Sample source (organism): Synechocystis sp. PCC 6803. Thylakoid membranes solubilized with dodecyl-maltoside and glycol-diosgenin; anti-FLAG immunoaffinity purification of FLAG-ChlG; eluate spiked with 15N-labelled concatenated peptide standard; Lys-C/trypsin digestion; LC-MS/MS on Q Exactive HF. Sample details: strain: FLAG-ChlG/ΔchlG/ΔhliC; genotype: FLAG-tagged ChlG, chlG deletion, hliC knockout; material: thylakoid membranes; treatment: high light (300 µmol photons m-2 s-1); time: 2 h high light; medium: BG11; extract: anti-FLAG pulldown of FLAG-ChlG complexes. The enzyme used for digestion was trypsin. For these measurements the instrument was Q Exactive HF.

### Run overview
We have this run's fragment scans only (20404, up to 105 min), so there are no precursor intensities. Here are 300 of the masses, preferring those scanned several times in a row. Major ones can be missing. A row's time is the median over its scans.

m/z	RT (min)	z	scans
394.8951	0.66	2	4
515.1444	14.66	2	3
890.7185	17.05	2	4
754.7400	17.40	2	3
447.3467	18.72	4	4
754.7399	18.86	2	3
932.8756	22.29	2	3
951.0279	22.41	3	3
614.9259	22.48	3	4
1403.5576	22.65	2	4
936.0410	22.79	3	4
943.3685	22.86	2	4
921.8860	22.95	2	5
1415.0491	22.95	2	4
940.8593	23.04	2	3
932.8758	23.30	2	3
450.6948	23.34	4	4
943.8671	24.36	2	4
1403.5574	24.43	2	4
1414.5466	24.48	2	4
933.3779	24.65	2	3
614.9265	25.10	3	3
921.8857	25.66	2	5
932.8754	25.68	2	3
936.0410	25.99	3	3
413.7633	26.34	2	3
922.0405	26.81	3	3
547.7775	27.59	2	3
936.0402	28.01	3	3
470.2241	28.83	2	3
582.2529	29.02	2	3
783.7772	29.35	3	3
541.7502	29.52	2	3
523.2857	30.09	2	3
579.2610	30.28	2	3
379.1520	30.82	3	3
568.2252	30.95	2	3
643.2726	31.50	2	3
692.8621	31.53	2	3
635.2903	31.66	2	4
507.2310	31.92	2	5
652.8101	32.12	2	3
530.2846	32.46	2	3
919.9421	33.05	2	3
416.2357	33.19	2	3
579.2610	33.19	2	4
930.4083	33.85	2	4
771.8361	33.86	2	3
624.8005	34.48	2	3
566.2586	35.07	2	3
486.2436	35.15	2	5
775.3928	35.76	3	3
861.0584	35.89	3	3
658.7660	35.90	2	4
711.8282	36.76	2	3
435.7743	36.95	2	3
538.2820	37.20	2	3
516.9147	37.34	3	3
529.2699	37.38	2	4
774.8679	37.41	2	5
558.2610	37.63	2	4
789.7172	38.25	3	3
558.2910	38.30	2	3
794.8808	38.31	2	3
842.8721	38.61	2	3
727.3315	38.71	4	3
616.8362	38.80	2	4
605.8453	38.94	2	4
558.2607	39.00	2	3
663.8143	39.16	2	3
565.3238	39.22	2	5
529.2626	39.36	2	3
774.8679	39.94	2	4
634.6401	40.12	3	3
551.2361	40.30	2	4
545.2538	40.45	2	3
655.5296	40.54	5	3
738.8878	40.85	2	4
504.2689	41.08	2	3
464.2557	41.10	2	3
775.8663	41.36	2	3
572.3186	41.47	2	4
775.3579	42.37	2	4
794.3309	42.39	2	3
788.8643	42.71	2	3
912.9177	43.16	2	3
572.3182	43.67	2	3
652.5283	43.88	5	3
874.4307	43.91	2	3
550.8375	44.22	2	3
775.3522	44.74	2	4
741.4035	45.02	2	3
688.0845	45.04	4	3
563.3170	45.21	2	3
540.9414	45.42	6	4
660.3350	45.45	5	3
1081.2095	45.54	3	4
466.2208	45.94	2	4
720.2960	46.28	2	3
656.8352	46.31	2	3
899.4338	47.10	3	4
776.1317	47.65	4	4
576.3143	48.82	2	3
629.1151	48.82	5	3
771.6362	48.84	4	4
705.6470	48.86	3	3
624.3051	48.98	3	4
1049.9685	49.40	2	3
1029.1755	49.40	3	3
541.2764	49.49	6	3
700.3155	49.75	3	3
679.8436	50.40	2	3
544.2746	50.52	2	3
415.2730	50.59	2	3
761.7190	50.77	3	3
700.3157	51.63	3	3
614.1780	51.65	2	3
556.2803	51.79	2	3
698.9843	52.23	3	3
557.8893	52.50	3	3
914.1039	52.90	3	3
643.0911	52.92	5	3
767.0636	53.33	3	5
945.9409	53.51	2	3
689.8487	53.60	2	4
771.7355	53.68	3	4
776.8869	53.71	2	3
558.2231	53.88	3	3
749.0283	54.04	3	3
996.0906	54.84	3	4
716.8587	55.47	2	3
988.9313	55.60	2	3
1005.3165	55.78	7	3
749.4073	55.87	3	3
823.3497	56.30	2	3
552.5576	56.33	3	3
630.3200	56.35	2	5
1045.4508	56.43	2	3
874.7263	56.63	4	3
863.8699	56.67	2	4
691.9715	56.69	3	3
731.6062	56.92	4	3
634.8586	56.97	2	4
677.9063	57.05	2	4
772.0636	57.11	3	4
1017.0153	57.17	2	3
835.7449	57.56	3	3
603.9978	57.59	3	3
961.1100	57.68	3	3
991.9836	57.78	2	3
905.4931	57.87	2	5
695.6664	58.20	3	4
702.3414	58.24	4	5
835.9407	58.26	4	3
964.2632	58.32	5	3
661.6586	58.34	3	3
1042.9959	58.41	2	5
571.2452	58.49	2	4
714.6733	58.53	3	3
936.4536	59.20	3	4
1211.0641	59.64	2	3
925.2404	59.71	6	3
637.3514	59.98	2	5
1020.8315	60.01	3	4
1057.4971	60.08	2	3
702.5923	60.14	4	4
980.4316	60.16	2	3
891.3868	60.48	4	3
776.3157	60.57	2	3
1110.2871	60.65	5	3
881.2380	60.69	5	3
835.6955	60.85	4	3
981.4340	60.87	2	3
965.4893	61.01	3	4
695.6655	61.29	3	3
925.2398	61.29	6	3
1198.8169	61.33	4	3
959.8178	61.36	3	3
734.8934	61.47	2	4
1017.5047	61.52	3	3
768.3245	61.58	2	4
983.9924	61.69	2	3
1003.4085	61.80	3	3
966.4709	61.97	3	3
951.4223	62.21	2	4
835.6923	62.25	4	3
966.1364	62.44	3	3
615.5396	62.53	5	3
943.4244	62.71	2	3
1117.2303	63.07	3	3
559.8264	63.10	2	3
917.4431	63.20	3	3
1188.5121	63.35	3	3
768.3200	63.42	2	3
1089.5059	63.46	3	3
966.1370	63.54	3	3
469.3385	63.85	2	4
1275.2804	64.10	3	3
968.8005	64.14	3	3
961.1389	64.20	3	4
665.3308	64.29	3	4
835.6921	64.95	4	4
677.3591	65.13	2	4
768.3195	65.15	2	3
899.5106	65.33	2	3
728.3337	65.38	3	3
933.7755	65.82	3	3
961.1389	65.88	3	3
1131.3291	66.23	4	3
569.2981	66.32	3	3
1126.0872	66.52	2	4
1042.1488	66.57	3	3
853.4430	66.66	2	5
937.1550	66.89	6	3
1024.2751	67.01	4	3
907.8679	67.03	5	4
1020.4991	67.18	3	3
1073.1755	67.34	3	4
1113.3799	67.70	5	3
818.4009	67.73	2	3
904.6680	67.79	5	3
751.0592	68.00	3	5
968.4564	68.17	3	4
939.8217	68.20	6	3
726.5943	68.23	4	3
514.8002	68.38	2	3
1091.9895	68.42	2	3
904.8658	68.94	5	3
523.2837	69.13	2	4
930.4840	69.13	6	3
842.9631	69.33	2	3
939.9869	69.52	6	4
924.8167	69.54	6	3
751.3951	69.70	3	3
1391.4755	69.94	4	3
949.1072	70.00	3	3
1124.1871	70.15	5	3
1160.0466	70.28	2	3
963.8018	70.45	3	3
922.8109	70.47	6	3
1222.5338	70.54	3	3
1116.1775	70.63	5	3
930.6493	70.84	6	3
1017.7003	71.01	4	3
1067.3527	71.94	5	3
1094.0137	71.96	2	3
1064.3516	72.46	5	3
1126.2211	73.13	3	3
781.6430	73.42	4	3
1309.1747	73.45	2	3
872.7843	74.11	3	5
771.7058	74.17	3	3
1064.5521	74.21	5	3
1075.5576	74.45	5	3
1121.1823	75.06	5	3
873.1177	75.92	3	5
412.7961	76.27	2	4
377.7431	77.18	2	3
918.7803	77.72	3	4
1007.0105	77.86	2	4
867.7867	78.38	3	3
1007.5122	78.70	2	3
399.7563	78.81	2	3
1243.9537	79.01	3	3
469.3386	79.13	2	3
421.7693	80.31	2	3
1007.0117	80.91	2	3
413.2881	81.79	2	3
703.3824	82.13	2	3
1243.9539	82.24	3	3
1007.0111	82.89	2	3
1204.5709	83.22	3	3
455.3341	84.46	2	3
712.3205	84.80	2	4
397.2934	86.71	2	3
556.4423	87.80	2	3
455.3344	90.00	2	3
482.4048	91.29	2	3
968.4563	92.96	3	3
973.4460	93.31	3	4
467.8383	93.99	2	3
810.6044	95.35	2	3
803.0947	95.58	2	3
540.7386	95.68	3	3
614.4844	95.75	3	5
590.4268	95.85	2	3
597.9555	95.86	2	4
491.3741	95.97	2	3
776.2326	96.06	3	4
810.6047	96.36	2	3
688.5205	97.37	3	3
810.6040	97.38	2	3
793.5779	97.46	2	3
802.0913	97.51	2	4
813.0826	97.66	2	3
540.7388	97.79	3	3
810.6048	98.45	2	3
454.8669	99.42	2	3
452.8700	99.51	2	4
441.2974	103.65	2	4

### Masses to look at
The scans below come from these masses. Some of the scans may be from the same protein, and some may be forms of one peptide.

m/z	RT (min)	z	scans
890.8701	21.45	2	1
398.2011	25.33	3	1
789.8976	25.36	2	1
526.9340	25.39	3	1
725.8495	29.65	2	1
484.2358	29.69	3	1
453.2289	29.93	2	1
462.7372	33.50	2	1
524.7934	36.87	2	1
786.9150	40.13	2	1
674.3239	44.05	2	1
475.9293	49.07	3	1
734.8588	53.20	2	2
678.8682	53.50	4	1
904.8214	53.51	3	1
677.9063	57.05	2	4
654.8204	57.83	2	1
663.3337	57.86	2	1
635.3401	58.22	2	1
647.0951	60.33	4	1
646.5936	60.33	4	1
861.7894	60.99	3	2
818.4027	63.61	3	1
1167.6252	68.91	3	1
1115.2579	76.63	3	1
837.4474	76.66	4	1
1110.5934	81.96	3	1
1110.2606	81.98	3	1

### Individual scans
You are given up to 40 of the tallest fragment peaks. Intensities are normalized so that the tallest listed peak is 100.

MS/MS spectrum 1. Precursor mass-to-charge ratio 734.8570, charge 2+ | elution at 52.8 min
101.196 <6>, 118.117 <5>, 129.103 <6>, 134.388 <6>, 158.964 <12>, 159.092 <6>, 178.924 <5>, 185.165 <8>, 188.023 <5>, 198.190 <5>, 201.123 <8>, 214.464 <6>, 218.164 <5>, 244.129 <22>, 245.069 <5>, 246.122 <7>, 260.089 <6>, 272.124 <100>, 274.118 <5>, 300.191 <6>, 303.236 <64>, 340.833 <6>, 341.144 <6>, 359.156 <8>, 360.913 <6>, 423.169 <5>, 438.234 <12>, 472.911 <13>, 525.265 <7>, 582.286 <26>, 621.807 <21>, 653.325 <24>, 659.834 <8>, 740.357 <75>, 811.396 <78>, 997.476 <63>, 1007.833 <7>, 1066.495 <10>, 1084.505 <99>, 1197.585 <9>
Top hit: GDVISWASAGSSGFK [confident, 99%]
From: Small ribosomal subunit protein uS11 (rpsK, P73298)
Assignments: 129.103 (y1-H2O) | 159.092 (W immonium) | 201.123 (int(IS)) | 244.129 (a3) | 246.122 (int(SW-CO)) | 272.124 (b3) | 274.118 (int(SW)) | 300.191 (int(VIS)) | 438.234 (y4) | 525.265 (y5) | 582.286 (y6) | 653.325 (y7) | 740.357 (y8) | 811.396 (y9) | 997.476 (y10) | 1066.495 (y11-H2O) | 1084.505 (y11) | 1197.585 (y12)

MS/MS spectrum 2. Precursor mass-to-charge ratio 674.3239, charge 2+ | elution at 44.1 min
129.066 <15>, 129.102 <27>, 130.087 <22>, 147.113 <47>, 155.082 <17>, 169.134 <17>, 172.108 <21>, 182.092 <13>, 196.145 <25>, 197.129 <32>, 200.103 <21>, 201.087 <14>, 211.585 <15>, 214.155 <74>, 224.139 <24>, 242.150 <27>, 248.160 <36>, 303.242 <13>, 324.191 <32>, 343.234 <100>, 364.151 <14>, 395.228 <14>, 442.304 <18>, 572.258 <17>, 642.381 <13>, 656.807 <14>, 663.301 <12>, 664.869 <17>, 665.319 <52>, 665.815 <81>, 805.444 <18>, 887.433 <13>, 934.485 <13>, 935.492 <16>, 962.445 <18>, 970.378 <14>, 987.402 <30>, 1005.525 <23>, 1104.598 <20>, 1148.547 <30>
Top hit: QASVSDFTEITK with a sodium ion in place of a proton (+21.982 Da); the site is not settled [tentative, 40%]
From: Large ribosomal subunit protein uL2 (rplB, P73317), if the peptide is right
Assignments: 129.102 (y1-H2O) | 130.087 (y1-NH3) | 147.113 (y1) | 172.108 (a2) | 182.092 (b2-H2O) | 200.103 (b2) | 248.160 (y2) | 343.234 (y3-H2O) | 364.151 (int(DFT)) | 665.319 (precursor-H2O^2+) | 665.815 (precursor-NH3^2+) | 962.445 (y8) | 970.378 (b9-NH3) | 987.402 (b9) | 1148.547 (y10)

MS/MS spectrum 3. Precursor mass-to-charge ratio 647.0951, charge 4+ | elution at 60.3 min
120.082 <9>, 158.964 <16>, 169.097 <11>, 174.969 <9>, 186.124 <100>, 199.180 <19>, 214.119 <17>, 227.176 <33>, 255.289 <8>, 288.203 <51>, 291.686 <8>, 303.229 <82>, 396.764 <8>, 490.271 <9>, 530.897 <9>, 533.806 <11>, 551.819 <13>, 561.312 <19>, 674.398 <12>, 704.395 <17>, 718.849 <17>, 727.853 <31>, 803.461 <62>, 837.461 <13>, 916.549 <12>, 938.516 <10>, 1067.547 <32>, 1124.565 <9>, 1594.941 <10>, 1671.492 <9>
Top hit: NVPSGVAHIQSTFNNTIVTISDIR isolated at M+2 [fairly confident, 90%]
From: Small ribosomal subunit protein uS11 (rpsK, P73298)
Assignments: 120.082 (F immonium) | 186.124 (a2) | 214.119 (b2) | 288.203 (y2) | 704.395 (y6) | 803.461 (y7) | 916.549 (y8)

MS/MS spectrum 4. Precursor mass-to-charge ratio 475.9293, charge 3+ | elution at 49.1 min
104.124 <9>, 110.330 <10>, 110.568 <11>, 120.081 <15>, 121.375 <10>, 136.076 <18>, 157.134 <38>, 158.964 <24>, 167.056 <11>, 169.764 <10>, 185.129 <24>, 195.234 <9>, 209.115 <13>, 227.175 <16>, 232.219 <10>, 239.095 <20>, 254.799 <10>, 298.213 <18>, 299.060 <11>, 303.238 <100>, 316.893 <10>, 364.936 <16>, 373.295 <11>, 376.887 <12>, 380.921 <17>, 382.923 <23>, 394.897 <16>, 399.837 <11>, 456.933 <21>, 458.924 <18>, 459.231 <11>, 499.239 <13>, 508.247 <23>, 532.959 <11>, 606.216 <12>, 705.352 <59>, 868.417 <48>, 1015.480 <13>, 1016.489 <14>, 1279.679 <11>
Top hit: IALLFYTDGEKR [fairly confident, 90%]
From: Large ribosomal subunit protein uL2 (rplB, P73317)
Assignments: 120.081 (F immonium) | 136.076 (Y immonium) | 157.134 (a2) | 185.129 (b2) | 298.213 (b3) | 499.239 (y8-H2O^2+) | 508.247 (y8^2+) | 705.352 (y6) | 868.417 (y7) | 1015.480 (y8) | 1016.489 (y8 M+1)

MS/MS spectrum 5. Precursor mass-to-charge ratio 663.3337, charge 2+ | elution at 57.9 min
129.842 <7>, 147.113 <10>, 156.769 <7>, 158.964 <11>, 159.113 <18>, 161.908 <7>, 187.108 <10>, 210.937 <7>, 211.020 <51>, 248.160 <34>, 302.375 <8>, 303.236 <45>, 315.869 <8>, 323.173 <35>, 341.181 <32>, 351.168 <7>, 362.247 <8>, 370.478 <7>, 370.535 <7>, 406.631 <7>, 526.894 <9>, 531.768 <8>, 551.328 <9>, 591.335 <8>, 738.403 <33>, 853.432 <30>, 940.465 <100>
Top hit: QASVSDFTEITK [confident, 99%]
From: Large ribosomal subunit protein uL2 (rplB, P73317)
Assignments: 147.113 (y1) | 159.113 (int(SV-CO)) | 187.108 (int(SV)) | 248.160 (y2) | 591.335 (y5) | 738.403 (y6) | 853.432 (y7) | 940.465 (y8)

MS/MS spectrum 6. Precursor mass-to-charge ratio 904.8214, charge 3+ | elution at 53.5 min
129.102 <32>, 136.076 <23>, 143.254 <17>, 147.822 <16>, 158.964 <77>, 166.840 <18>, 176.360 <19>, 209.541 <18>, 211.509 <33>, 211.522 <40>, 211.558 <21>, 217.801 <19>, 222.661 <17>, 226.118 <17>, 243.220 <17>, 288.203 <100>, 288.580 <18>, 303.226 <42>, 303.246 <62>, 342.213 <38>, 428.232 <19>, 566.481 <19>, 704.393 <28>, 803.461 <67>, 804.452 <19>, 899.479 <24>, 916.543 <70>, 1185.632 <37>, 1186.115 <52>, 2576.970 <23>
Top hit: KNVPSGVAHIQSTFNNTIVTISDIR isolated at M+1 [tentative, 60%]
From: Small ribosomal subunit protein uS11 (rpsK, P73298), if the peptide is right
Assignments: 226.118 (b2-NH3) | 288.203 (y2) | 342.213 (b3) | 704.393 (y6) | 803.461 (y7) | 916.543 (y8) | 1185.632 (y22^2+)

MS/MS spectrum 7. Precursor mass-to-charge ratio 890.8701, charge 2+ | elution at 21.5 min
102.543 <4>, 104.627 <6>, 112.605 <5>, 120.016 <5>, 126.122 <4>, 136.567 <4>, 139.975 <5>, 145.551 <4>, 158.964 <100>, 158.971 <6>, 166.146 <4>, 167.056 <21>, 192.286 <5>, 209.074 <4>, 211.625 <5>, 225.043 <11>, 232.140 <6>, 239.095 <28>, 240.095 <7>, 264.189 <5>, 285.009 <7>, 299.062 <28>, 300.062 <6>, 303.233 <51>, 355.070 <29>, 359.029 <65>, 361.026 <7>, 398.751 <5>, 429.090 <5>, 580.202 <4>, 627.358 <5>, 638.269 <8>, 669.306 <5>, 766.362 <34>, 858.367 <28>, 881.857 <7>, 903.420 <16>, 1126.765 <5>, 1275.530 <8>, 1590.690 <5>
Top hit: GSVM(ox)NPC(cam)DHPHGGGEGR isolated at M+1 [fairly confident, 90%]
From: Large ribosomal subunit protein uL2 (rplB, P73317)
Assignments: 232.140 (y2) | 638.269 (y12^2+) | 669.306 (y7) | 766.362 (y8) | 858.367 (precursor-CH4SO^2+) | 881.857 (precursor-NH3^2+) | 903.420 (y9) | 1275.530 (y12)

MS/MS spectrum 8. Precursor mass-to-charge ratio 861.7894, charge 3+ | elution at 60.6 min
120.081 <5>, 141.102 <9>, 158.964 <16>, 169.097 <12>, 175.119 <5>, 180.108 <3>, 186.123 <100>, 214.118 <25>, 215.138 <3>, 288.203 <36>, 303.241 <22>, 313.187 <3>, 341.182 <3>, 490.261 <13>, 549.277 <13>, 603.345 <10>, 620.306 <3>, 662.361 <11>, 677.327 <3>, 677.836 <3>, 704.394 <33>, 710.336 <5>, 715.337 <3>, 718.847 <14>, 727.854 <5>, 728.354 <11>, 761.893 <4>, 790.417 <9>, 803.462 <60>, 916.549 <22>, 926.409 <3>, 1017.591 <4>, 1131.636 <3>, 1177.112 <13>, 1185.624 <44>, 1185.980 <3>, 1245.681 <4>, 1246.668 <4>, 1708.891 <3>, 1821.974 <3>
Top hit: NVPSGVAHIQSTFNNTIVTISDIR [confident, 99%]
From: Small ribosomal subunit protein uS11 (rpsK, P73298)
Assignments: 120.081 (F immonium) | 175.119 (y1) | 186.123 (a2) | 214.118 (b2) | 215.138 (int(TI)) | 288.203 (y2) | 341.182 (int(VPSG)) | 490.261 (y4) | 549.277 (int(PSGVAH)) | 603.345 (y5) | 704.394 (y6) | 803.462 (y7) | 916.549 (y8) | 1017.591 (y9) | 1131.636 (y10) | 1177.112 (y22-NH3^2+) | 1185.624 (y22^2+) | 1245.681 (y11) | 1708.891 (y15) | 1821.974 (y16)

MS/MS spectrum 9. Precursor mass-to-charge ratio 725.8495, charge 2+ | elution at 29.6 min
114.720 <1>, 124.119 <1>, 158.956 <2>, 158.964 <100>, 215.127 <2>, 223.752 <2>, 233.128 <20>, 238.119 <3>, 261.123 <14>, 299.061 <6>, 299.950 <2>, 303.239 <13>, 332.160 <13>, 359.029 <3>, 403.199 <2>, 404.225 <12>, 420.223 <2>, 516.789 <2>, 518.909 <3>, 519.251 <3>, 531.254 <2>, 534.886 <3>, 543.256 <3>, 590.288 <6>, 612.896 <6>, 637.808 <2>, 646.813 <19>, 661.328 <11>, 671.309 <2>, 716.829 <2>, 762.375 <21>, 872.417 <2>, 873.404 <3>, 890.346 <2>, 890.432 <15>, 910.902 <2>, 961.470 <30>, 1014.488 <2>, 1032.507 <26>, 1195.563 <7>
Top hit: GTPYAAQTAADSAAR [confident, 99%]
From: Small ribosomal subunit protein uS11 (rpsK, P73298)
Assignments: 233.128 (int(PY-CO)) | 238.119 (b3-H2O) | 261.123 (int(PY)) | 332.160 (int(PYA)) | 403.199 (int(PYAA)) | 404.225 (y4) | 519.251 (y5) | 531.254 (int(PYAAQ)) | 543.256 (b6-H2O) | 590.288 (y6) | 637.808 (y13-H2O^2+) | 646.813 (y13^2+) | 661.328 (y7) | 671.309 (b7-H2O) | 762.375 (y8) | 872.417 (y9-H2O) | 873.404 (y9-NH3) | 890.432 (y9) | 961.470 (y10) | 1014.488 (y11-H2O) | 1032.507 (y11) | 1195.563 (y12)

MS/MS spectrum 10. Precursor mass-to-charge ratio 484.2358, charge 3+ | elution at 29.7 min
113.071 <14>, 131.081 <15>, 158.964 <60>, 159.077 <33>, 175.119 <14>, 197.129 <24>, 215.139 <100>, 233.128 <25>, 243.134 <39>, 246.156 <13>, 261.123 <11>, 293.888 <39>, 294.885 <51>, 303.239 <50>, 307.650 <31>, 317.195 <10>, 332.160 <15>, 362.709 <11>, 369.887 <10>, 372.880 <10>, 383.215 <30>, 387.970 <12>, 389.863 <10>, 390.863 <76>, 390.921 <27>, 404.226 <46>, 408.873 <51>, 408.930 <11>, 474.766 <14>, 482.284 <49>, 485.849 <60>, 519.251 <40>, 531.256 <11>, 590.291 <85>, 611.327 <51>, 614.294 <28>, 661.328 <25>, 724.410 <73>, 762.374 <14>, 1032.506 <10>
Same neutral mass as scan 9, in a different charge state and at about the same time. The peaks in common include scan 9's y4, y5, y6, y7, y8 and y11.
Top hit: GTPYAAQTAADSAAR [confident, 99%]
From: Small ribosomal subunit protein uS11 (rpsK, P73298)
Assignments: 131.081 (a2) | 159.077 (b2) | 175.119 (y1) | 246.156 (y2) | 317.195 (y3) | 332.160 (int(PYA)) | 404.226 (y4) | 519.251 (y5) | 531.256 (int(PYAAQ)) | 590.291 (y6) | 661.328 (y7) | 762.374 (y8) | 1032.506 (y11)

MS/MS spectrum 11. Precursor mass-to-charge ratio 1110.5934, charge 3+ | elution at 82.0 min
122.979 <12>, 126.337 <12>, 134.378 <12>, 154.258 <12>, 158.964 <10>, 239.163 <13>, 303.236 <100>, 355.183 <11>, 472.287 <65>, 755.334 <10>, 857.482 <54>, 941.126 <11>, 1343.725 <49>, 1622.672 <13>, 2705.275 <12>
Top hit: YILAPAGLQVGMTVIAGEEAPFEIGNTLPLSR isolated at M+2 [tentative, 60%]
From: Large ribosomal subunit protein uL2 (rplB, P73317), if the peptide is right
Assignments: 472.287 (y4) | 857.482 (y8) | 1343.725 (y12)

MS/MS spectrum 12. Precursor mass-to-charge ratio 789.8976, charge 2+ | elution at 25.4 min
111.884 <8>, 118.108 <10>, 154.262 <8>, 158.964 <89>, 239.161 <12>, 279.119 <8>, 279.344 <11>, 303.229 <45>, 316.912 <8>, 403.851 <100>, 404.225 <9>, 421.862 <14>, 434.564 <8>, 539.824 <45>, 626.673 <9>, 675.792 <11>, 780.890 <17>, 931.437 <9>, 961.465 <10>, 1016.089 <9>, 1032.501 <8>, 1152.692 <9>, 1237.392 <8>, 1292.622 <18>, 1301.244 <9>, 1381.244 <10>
Compared with scan 9, the neutral mass is about 128.10 Da heavier. Shared peaks include that scan's y4, y10 and y11.
Top hit: KGTPYAAQTAADSAAR [fairly confident, 90%]
From: Small ribosomal subunit protein uS11 (rpsK, P73298)
Assignments: 404.225 (y4) | 780.890 (precursor-H2O^2+) | 961.465 (y10) | 1032.501 (y11) | 1292.622 (y13)

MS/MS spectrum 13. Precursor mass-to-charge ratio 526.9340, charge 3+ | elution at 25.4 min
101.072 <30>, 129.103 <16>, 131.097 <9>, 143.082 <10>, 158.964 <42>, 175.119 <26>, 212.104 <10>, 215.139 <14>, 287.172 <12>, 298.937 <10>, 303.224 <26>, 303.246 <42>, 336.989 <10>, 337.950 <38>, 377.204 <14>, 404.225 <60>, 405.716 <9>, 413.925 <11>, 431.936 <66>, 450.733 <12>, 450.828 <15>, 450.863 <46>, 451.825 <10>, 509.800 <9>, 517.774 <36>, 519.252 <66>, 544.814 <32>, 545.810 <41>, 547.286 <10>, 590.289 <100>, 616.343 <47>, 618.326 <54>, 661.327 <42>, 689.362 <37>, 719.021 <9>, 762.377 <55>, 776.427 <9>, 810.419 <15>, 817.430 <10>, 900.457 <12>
Compared with scan 10, this peptide measures about 128.09 Da heavier. Shared peaks include scan 10's y1, y4, y5, y6, y7 and y8. Moved by the same mass: that scan's b2 to 287.172 (b3 here).
Top hit: KGTPYAAQTAADSAAR [confident, 99%]
From: Small ribosomal subunit protein uS11 (rpsK, P73298)
Assignments: 101.072 (Q immonium) | 143.082 (int(AA)) | 175.119 (y1) | 287.172 (b3) | 404.225 (y4) | 450.733 (b9-H2O^2+) | 519.252 (y5) | 547.286 (b5) | 590.289 (y6) | 618.326 (b6) | 661.327 (y7) | 689.362 (b7) | 762.377 (y8) | 900.457 (b9-H2O)

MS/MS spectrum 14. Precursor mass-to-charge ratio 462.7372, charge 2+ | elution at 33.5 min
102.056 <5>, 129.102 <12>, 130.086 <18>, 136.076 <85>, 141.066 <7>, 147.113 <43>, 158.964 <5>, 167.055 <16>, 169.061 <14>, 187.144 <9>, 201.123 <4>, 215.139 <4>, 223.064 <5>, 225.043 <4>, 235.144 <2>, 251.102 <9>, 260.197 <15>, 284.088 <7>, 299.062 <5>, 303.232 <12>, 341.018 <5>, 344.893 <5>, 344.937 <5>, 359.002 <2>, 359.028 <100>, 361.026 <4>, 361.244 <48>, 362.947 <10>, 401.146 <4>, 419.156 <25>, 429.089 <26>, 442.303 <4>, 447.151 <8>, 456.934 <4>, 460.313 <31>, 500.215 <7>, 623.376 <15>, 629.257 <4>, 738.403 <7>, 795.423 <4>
Top hit: EGDYVTIK [confident, 99%]
From: Large ribosomal subunit protein uL2 (rplB, P73317)
Assignments: 102.056 (a1) | 129.102 (y1-H2O) | 130.086 (y1-NH3) | 136.076 (Y immonium) | 147.113 (y1) | 169.061 (b2-H2O) | 187.144 (int(TI-CO)) | 201.123 (int(VT)) | 215.139 (int(TI)) | 260.197 (y2) | 284.088 (b3-H2O) | 361.244 (y3) | 442.303 (y4-H2O) | 447.151 (b4-H2O) | 460.313 (y4) | 623.376 (y5) | 738.403 (y6) | 795.423 (y7)

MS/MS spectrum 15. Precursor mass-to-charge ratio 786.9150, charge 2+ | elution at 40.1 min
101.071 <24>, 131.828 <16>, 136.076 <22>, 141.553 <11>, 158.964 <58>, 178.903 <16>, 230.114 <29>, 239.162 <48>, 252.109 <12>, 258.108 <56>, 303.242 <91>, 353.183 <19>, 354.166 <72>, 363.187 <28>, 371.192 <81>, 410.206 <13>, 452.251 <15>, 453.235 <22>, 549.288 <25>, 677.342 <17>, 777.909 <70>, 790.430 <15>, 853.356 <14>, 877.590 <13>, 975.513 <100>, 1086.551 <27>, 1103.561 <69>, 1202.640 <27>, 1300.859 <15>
Top hit: QELVQGQLQSVTDK [confident, 99%]
From: Low-affinity Na(+)/H(+) antiporter NhaS1 (nhaS1, P73863)
Assignments: 101.071 (a1) | 230.114 (a2) | 258.108 (b2) | 353.183 (b3-H2O) | 354.166 (b3-NH3) | 363.187 (y3) | 371.192 (b3) | 452.251 (b4-H2O) | 453.235 (b4-NH3) | 549.288 (y5) | 677.342 (y6) | 777.909 (precursor-H2O^2+) | 790.430 (y7) | 975.513 (y9) | 1086.551 (y10-NH3) | 1103.561 (y10) | 1202.640 (y11)

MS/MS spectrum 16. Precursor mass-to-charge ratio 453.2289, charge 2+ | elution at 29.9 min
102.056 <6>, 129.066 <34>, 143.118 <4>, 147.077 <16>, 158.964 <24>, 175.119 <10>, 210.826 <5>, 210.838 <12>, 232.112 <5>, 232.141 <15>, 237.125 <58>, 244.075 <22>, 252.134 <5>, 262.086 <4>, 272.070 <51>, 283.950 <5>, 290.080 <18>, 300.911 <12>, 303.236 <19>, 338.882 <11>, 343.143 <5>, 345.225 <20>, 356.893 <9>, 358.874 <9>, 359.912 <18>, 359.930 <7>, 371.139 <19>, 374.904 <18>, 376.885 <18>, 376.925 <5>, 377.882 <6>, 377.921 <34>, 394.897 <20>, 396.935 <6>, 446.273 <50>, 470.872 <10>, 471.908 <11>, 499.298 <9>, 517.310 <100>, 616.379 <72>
Top hit: EC(cam)VATLGR [confident, 99%]
From: Large ribosomal subunit protein uL2 (rplB, P73317)
Assignments: 102.056 (a1) | 175.119 (y1) | 232.141 (y2) | 262.086 (a2) | 272.070 (b2-H2O) | 290.080 (b2) | 345.225 (y3) | 371.139 (b3-H2O) | 446.273 (y4) | 499.298 (y5-H2O) | 517.310 (y5) | 616.379 (y6)

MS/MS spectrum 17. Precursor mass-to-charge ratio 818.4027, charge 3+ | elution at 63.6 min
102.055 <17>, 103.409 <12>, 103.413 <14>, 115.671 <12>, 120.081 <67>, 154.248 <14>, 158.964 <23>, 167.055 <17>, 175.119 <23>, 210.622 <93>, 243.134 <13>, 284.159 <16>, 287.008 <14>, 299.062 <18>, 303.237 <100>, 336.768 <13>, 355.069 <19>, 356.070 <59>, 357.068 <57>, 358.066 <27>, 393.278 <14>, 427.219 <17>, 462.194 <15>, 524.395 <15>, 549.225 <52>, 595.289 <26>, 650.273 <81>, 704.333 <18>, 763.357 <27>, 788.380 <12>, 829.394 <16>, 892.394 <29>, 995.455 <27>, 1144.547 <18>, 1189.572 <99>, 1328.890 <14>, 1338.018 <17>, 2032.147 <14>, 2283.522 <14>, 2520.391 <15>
Top hit: LEANLGSFTVTEPSIELTSGDDR isolated at M+2 [fairly confident, 90%]
From: Photosystem II extrinsic protein U (psbU, Q55332)
Assignments: 102.055 (E immonium) | 120.081 (F immonium) | 175.119 (y1) | 243.134 (b2) | 427.219 (int(VTEP)) | 462.194 (y4) | 549.225 (y5) | 595.289 (y11^2+) | 650.273 (y6) | 763.357 (y7) | 892.394 (y8) | 1189.572 (y11)

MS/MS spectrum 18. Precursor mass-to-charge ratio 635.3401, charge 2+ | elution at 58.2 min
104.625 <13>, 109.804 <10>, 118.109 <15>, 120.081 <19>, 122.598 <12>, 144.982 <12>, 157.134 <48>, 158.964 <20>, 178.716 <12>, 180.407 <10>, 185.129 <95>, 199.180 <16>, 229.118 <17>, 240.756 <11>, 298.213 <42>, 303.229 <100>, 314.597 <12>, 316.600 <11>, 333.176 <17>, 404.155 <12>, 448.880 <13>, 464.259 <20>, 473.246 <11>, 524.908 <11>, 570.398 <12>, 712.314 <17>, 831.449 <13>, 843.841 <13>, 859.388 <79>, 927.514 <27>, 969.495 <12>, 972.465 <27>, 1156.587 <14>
Compared with scan 4, the neutral mass is about 156.10 Da lighter. Recurring here: scan 4's b2 and b3. Shifted by that mass: scan 4's y7 to 712.314 (y6 here), y8 to 859.388 (y7 here).
Top hit: IALLFYTDGEK [confident, 99%]
From: Large ribosomal subunit protein uL2 (rplB, P73317)
Assignments: 120.081 (F immonium) | 157.134 (a2) | 185.129 (b2) | 298.213 (b3) | 333.176 (y3) | 712.314 (y6) | 859.388 (y7) | 972.465 (y8) | 1156.587 (y10)

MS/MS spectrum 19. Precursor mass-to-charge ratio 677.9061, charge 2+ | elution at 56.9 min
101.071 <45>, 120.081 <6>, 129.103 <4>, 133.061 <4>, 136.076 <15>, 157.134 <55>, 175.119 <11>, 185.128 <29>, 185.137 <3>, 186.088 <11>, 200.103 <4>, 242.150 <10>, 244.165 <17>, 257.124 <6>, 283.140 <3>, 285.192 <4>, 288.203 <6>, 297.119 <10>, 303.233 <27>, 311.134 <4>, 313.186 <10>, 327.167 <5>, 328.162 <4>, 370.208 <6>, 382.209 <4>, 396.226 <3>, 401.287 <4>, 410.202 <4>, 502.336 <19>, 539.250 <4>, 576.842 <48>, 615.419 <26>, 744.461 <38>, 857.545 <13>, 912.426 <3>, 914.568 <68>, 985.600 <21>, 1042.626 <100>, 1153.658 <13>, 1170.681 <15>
Top hit: ALQGAGLEITLIR [confident, 99%]
From: Small ribosomal subunit protein uS11 (rpsK, P73298)
Assignments: 101.071 (Q immonium) | 157.134 (a2) | 175.119 (y1) | 185.128 (b2) | 186.088 (int(QG)) | 242.150 (int(LQ)) | 257.124 (int(QGA)) | 285.192 (a3) | 288.203 (y2) | 313.186 (b3) | 370.208 (b4) | 401.287 (y3) | 502.336 (y4) | 576.842 (y11-H2O^2+) | 615.419 (y5) | 744.461 (y6) | 857.545 (y7) | 914.568 (y8) | 985.600 (y9) | 1042.626 (y10) | 1153.658 (y11-NH3) | 1170.681 (y11)

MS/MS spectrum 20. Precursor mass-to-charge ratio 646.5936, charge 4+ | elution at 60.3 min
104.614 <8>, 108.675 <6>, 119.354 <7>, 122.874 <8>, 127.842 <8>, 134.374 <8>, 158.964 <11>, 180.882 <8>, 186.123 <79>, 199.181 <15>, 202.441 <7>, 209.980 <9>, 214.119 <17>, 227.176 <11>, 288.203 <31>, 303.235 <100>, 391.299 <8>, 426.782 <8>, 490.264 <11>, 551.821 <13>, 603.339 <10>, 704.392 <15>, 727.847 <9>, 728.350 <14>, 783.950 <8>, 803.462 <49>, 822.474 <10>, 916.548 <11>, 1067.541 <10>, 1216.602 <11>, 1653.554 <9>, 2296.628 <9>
Same neutral mass as scan 8, at another charge and at about the same time. Recurring here: that scan's b2, y2, y4, y5, y6, y7 and y8.
Top hit: NVPSGVAHIQSTFNNTIVTISDIR [fairly confident, 90%]
From: Small ribosomal subunit protein uS11 (rpsK, P73298)
Assignments: 186.123 (a2) | 214.119 (b2) | 288.203 (y2) | 490.264 (y4) | 603.339 (y5) | 704.392 (y6) | 803.462 (y7) | 916.548 (y8)

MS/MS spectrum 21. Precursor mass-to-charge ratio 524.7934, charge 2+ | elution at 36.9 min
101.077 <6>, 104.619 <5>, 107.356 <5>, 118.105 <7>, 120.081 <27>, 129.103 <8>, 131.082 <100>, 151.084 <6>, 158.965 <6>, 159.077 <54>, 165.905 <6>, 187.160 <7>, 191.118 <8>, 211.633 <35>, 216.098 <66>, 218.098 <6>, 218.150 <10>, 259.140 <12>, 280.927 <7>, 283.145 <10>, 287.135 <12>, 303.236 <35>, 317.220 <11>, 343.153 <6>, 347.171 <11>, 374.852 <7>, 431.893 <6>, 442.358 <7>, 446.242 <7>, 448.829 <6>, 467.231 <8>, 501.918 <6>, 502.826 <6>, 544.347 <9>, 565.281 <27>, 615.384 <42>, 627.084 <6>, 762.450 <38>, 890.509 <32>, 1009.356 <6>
Top hit: SAGAFAQVVAK [confident, 99%]
From: Large ribosomal subunit protein uL2 (rplB, P73317)
Assignments: 120.081 (F immonium) | 129.103 (y1-H2O) | 131.082 (a2) | 159.077 (b2) | 216.098 (b3) | 218.150 (y2) | 259.140 (a4) | 287.135 (b4) | 317.220 (y3) | 347.171 (int(FAQ)) | 446.242 (int(FAQV)) | 544.347 (y5) | 615.384 (y6) | 762.450 (y7) | 890.509 (y9)

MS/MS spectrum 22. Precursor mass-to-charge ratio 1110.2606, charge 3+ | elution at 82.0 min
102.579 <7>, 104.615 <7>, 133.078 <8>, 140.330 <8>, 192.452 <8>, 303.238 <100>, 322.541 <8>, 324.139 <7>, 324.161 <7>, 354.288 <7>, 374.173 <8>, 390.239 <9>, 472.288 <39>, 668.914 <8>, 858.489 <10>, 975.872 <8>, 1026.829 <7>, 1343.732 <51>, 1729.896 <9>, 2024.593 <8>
Top hit: YILAPAGLQVGMTVIAGEEAPFEIGNTLPLSR isolated at M+1 [tentative, 60%]
From: Large ribosomal subunit protein uL2 (rplB, P73317), if the peptide is right
Assignments: 374.173 (int(PFE)) | 390.239 (b3) | 472.288 (y4) | 1343.732 (y12) | 1729.896 (y16)

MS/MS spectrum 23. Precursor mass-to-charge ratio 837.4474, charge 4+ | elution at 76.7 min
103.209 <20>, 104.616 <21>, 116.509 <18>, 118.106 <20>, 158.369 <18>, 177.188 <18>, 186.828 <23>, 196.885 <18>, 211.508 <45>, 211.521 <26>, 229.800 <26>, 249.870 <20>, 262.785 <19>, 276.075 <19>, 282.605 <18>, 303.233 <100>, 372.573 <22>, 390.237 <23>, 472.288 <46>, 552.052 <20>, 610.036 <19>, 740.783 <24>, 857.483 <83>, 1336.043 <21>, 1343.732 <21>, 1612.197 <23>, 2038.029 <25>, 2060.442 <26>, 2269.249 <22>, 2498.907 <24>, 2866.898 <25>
Top hit: YILAPAGLQVGM(ox)TVIAGEEAPFEIGNTLPLSR isolated at M+3 [tentative, 60%]
From: Large ribosomal subunit protein uL2 (rplB, P73317), if the peptide is right
Assignments: 390.237 (b3) | 472.288 (y4) | 857.483 (y8) | 1343.732 (y12)

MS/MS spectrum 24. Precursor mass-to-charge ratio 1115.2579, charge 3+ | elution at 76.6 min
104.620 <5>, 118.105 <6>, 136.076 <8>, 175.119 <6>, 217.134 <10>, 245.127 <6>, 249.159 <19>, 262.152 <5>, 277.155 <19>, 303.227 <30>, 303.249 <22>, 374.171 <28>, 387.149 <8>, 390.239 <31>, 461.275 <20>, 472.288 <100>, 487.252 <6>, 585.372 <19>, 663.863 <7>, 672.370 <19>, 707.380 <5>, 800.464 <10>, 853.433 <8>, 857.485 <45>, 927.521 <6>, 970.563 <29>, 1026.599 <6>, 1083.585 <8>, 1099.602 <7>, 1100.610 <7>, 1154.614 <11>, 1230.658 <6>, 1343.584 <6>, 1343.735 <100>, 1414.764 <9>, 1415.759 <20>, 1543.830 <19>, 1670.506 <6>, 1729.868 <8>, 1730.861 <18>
Top hit: YILAPAGLQVGM(ox)TVIAGEEAPFEIGNTLPLSR [confident, 99%]
From: Large ribosomal subunit protein uL2 (rplB, P73317)
Assignments: 136.076 (Y immonium) | 175.119 (y1) | 245.127 (y2-NH3) | 249.159 (a2) | 262.152 (y2) | 277.155 (b2) | 374.171 (int(PFE)) | 387.149 (int(AGEE)) | 390.239 (b3) | 461.275 (b4) | 472.288 (y4) | 487.252 (int(PFEI)) | 585.372 (y5) | 663.863 (y12-NH3^2+) | 672.370 (y12^2+) | 800.464 (y7) | 857.485 (y8) | 970.563 (y9) | 1026.599 (b10) | 1099.602 (y10) | 1100.610 (y10 M+1) | 1230.658 (b12) | 1343.735 (y12) | 1414.764 (y13) | 1729.868 (y16)

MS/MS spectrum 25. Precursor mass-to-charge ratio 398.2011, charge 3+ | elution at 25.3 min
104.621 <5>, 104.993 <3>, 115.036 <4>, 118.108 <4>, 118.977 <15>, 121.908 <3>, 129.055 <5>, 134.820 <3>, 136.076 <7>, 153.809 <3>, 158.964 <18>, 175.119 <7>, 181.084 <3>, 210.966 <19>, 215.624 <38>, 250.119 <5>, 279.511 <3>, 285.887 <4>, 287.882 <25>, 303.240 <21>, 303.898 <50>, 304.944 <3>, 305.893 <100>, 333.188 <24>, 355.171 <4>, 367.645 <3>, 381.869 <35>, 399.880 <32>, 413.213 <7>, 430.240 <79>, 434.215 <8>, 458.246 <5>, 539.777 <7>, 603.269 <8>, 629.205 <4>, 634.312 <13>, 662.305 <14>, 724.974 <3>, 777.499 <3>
Top hit: NYRPMTPGTR [confident, 99%]
From: Large ribosomal subunit protein uL2 (rplB, P73317)
Assignments: 136.076 (Y immonium) | 175.119 (y1) | 215.624 (y4^2+) | 250.119 (a2) | 333.188 (y3) | 413.213 (y4-NH3) | 430.240 (y4) | 434.215 (b3) | 458.246 (y8^2+) | 539.777 (y9^2+) | 634.312 (a5) | 662.305 (b5)

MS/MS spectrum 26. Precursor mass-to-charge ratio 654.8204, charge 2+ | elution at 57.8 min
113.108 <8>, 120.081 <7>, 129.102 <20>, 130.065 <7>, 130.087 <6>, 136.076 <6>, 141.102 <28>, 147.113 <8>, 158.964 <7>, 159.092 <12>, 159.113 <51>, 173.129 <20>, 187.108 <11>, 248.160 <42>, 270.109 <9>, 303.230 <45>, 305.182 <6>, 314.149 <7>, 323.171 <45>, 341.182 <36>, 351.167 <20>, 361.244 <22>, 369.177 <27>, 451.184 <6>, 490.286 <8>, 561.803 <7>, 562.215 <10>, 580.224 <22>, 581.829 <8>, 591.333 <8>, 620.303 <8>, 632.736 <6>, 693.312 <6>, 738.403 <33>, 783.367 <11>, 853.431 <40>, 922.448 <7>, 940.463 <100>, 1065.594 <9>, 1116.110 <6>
Relative to scan 5, this peptide measures about 17.03 Da lighter. Recurring here: scan 5's y1, y2, y5, y6, y7 and y8.
Top hit: (pyro)-QASVSDFTEITK [confident, 99%]
From: Large ribosomal subunit protein uL2 (rplB, P73317)
Assignments: 120.081 (F immonium) | 129.102 (y1-H2O) | 130.087 (y1-NH3) | 147.113 (y1) | 159.113 (int(SV-CO)) | 187.108 (int(SV)) | 248.160 (y2) | 270.109 (b3) | 341.182 (a4) | 351.167 (b4-H2O) | 361.244 (y3) | 369.177 (b4) | 451.184 (int(SDFT)) | 490.286 (y4) | 591.333 (y5) | 738.403 (y6) | 853.431 (y7) | 922.448 (y8-H2O) | 940.463 (y8)

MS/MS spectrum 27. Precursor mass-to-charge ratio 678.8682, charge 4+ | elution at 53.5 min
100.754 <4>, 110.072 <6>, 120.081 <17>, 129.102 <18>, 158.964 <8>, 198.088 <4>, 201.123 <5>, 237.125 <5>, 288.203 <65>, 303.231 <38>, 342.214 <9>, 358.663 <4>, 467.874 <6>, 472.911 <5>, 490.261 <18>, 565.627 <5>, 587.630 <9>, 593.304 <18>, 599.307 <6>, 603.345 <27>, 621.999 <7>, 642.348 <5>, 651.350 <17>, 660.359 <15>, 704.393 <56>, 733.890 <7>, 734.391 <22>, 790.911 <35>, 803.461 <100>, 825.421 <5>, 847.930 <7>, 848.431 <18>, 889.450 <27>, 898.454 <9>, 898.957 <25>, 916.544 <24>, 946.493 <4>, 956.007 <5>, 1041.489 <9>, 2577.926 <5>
Top hit: KNVPSGVAHIQSTFNNTIVTISDIR isolated at M+1 [fairly confident, 90%]
From: Small ribosomal subunit protein uS11 (rpsK, P73298)
Assignments: 110.072 (H immonium) | 120.081 (F immonium) | 201.123 (int(VT)) | 288.203 (y2) | 342.214 (b3) | 490.261 (y4) | 565.627 (b16^3+) | 599.307 (b17^3+) | 603.345 (y5) | 651.350 (b13-H2O^2+) | 660.359 (b13^2+) | 704.393 (y6) | 733.890 (b14^2+) | 734.391 (b14^2+ M+1) | 790.911 (b15^2+) | 803.461 (y7) | 847.930 (b16^2+) | 848.431 (b16^2+ M+1) | 889.450 (b17-H2O^2+) | 898.454 (b17^2+) | 898.957 (b17^2+ M+1) | 916.544 (y8) | 946.493 (b18-NH3^2+)

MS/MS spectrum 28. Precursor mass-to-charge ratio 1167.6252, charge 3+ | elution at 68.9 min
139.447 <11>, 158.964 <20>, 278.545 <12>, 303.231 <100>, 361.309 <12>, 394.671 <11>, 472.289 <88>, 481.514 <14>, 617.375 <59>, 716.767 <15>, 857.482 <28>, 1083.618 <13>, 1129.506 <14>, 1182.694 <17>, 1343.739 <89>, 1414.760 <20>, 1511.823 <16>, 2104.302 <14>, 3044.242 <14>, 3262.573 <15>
Top hit: RYILAPAGLQVGM(ox)TVIAGEEAPFEIGNTLPLSR isolated at M+1 [tentative, 60%]
From: Large ribosomal subunit protein uL2 (rplB, P73317), if the peptide is right
Assignments: 472.289 (y4) | 617.375 (b5) | 857.482 (y8) | 1083.618 (b10) | 1182.694 (b11) | 1343.739 (y12) | 1414.760 (y13)

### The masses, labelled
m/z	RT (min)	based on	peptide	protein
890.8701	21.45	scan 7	GSVM(ox)NPC(cam)DHPHGGGEGR isolated at M+1	rplB
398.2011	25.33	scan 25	NYRPMTPGTR	rplB
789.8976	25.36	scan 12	KGTPYAAQTAADSAAR	rpsK
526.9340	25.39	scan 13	KGTPYAAQTAADSAAR	rpsK
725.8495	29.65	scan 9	GTPYAAQTAADSAAR	rpsK
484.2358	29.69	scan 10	GTPYAAQTAADSAAR	rpsK
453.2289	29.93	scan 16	EC(cam)VATLGR	rplB
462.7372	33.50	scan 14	EGDYVTIK	rplB
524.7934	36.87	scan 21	SAGAFAQVVAK	rplB
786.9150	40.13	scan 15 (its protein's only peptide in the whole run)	QELVQGQLQSVTDK	nhaS1 (rests on one peptide)
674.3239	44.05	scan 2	QASVSDFTEITK, carrying a sodium ion in place of a proton (+21.982 Da) at an undetermined site (only a guess)	rplB, if the peptide is right
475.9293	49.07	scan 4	IALLFYTDGEKR	rplB
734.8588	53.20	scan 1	GDVISWASAGSSGFK	rpsK
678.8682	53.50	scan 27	KNVPSGVAHIQSTFNNTIVTISDIR isolated at M+1	rpsK
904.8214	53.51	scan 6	KNVPSGVAHIQSTFNNTIVTISDIR isolated at M+1 (uncertain)	rpsK, if the peptide is right
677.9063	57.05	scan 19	ALQGAGLEITLIR	rpsK
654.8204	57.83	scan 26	(pyro)-QASVSDFTEITK	rplB
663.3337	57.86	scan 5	QASVSDFTEITK	rplB
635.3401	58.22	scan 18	IALLFYTDGEK	rplB
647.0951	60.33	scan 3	NVPSGVAHIQSTFNNTIVTISDIR isolated at M+2	rpsK
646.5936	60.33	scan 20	NVPSGVAHIQSTFNNTIVTISDIR	rpsK
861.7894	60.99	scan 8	NVPSGVAHIQSTFNNTIVTISDIR	rpsK
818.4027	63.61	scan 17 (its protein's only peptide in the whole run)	LEANLGSFTVTEPSIELTSGDDR isolated at M+2	psbU (rests on one peptide)
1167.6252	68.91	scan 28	RYILAPAGLQVGM(ox)TVIAGEEAPFEIGNTLPLSR isolated at M+1 (uncertain)	rplB, if the peptide is right
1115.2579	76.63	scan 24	YILAPAGLQVGM(ox)TVIAGEEAPFEIGNTLPLSR	rplB
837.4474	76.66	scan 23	YILAPAGLQVGM(ox)TVIAGEEAPFEIGNTLPLSR isolated at M+3 (uncertain)	rplB, if the peptide is right
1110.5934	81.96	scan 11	YILAPAGLQVGMTVIAGEEAPFEIGNTLPLSR isolated at M+2 (uncertain)	rplB, if the peptide is right
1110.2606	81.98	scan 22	YILAPAGLQVGMTVIAGEEAPFEIGNTLPLSR isolated at M+1 (uncertain)	rplB, if the peptide is right

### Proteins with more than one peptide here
- Scans 1, 3, 8, 9, 10, 12, 13, 19, 20 and 27: 6 peptides of Small ribosomal subunit protein uS11 (rpsK, P73298). These scans cover residues 15-54, 58-73 and 100-112 of its 130 residues. Scan 6 may belong here too.
- Scans 4, 5, 7, 14, 16, 18, 21, 24, 25 and 26: 9 peptides of Large ribosomal subunit protein uL2 (rplB, P73317). These scans cover residues 5-26, 91-134, 157-175, 187-194 and 222-238 of its 276 residues. Scans 2, 11, 22, 23 and 28 may belong here too.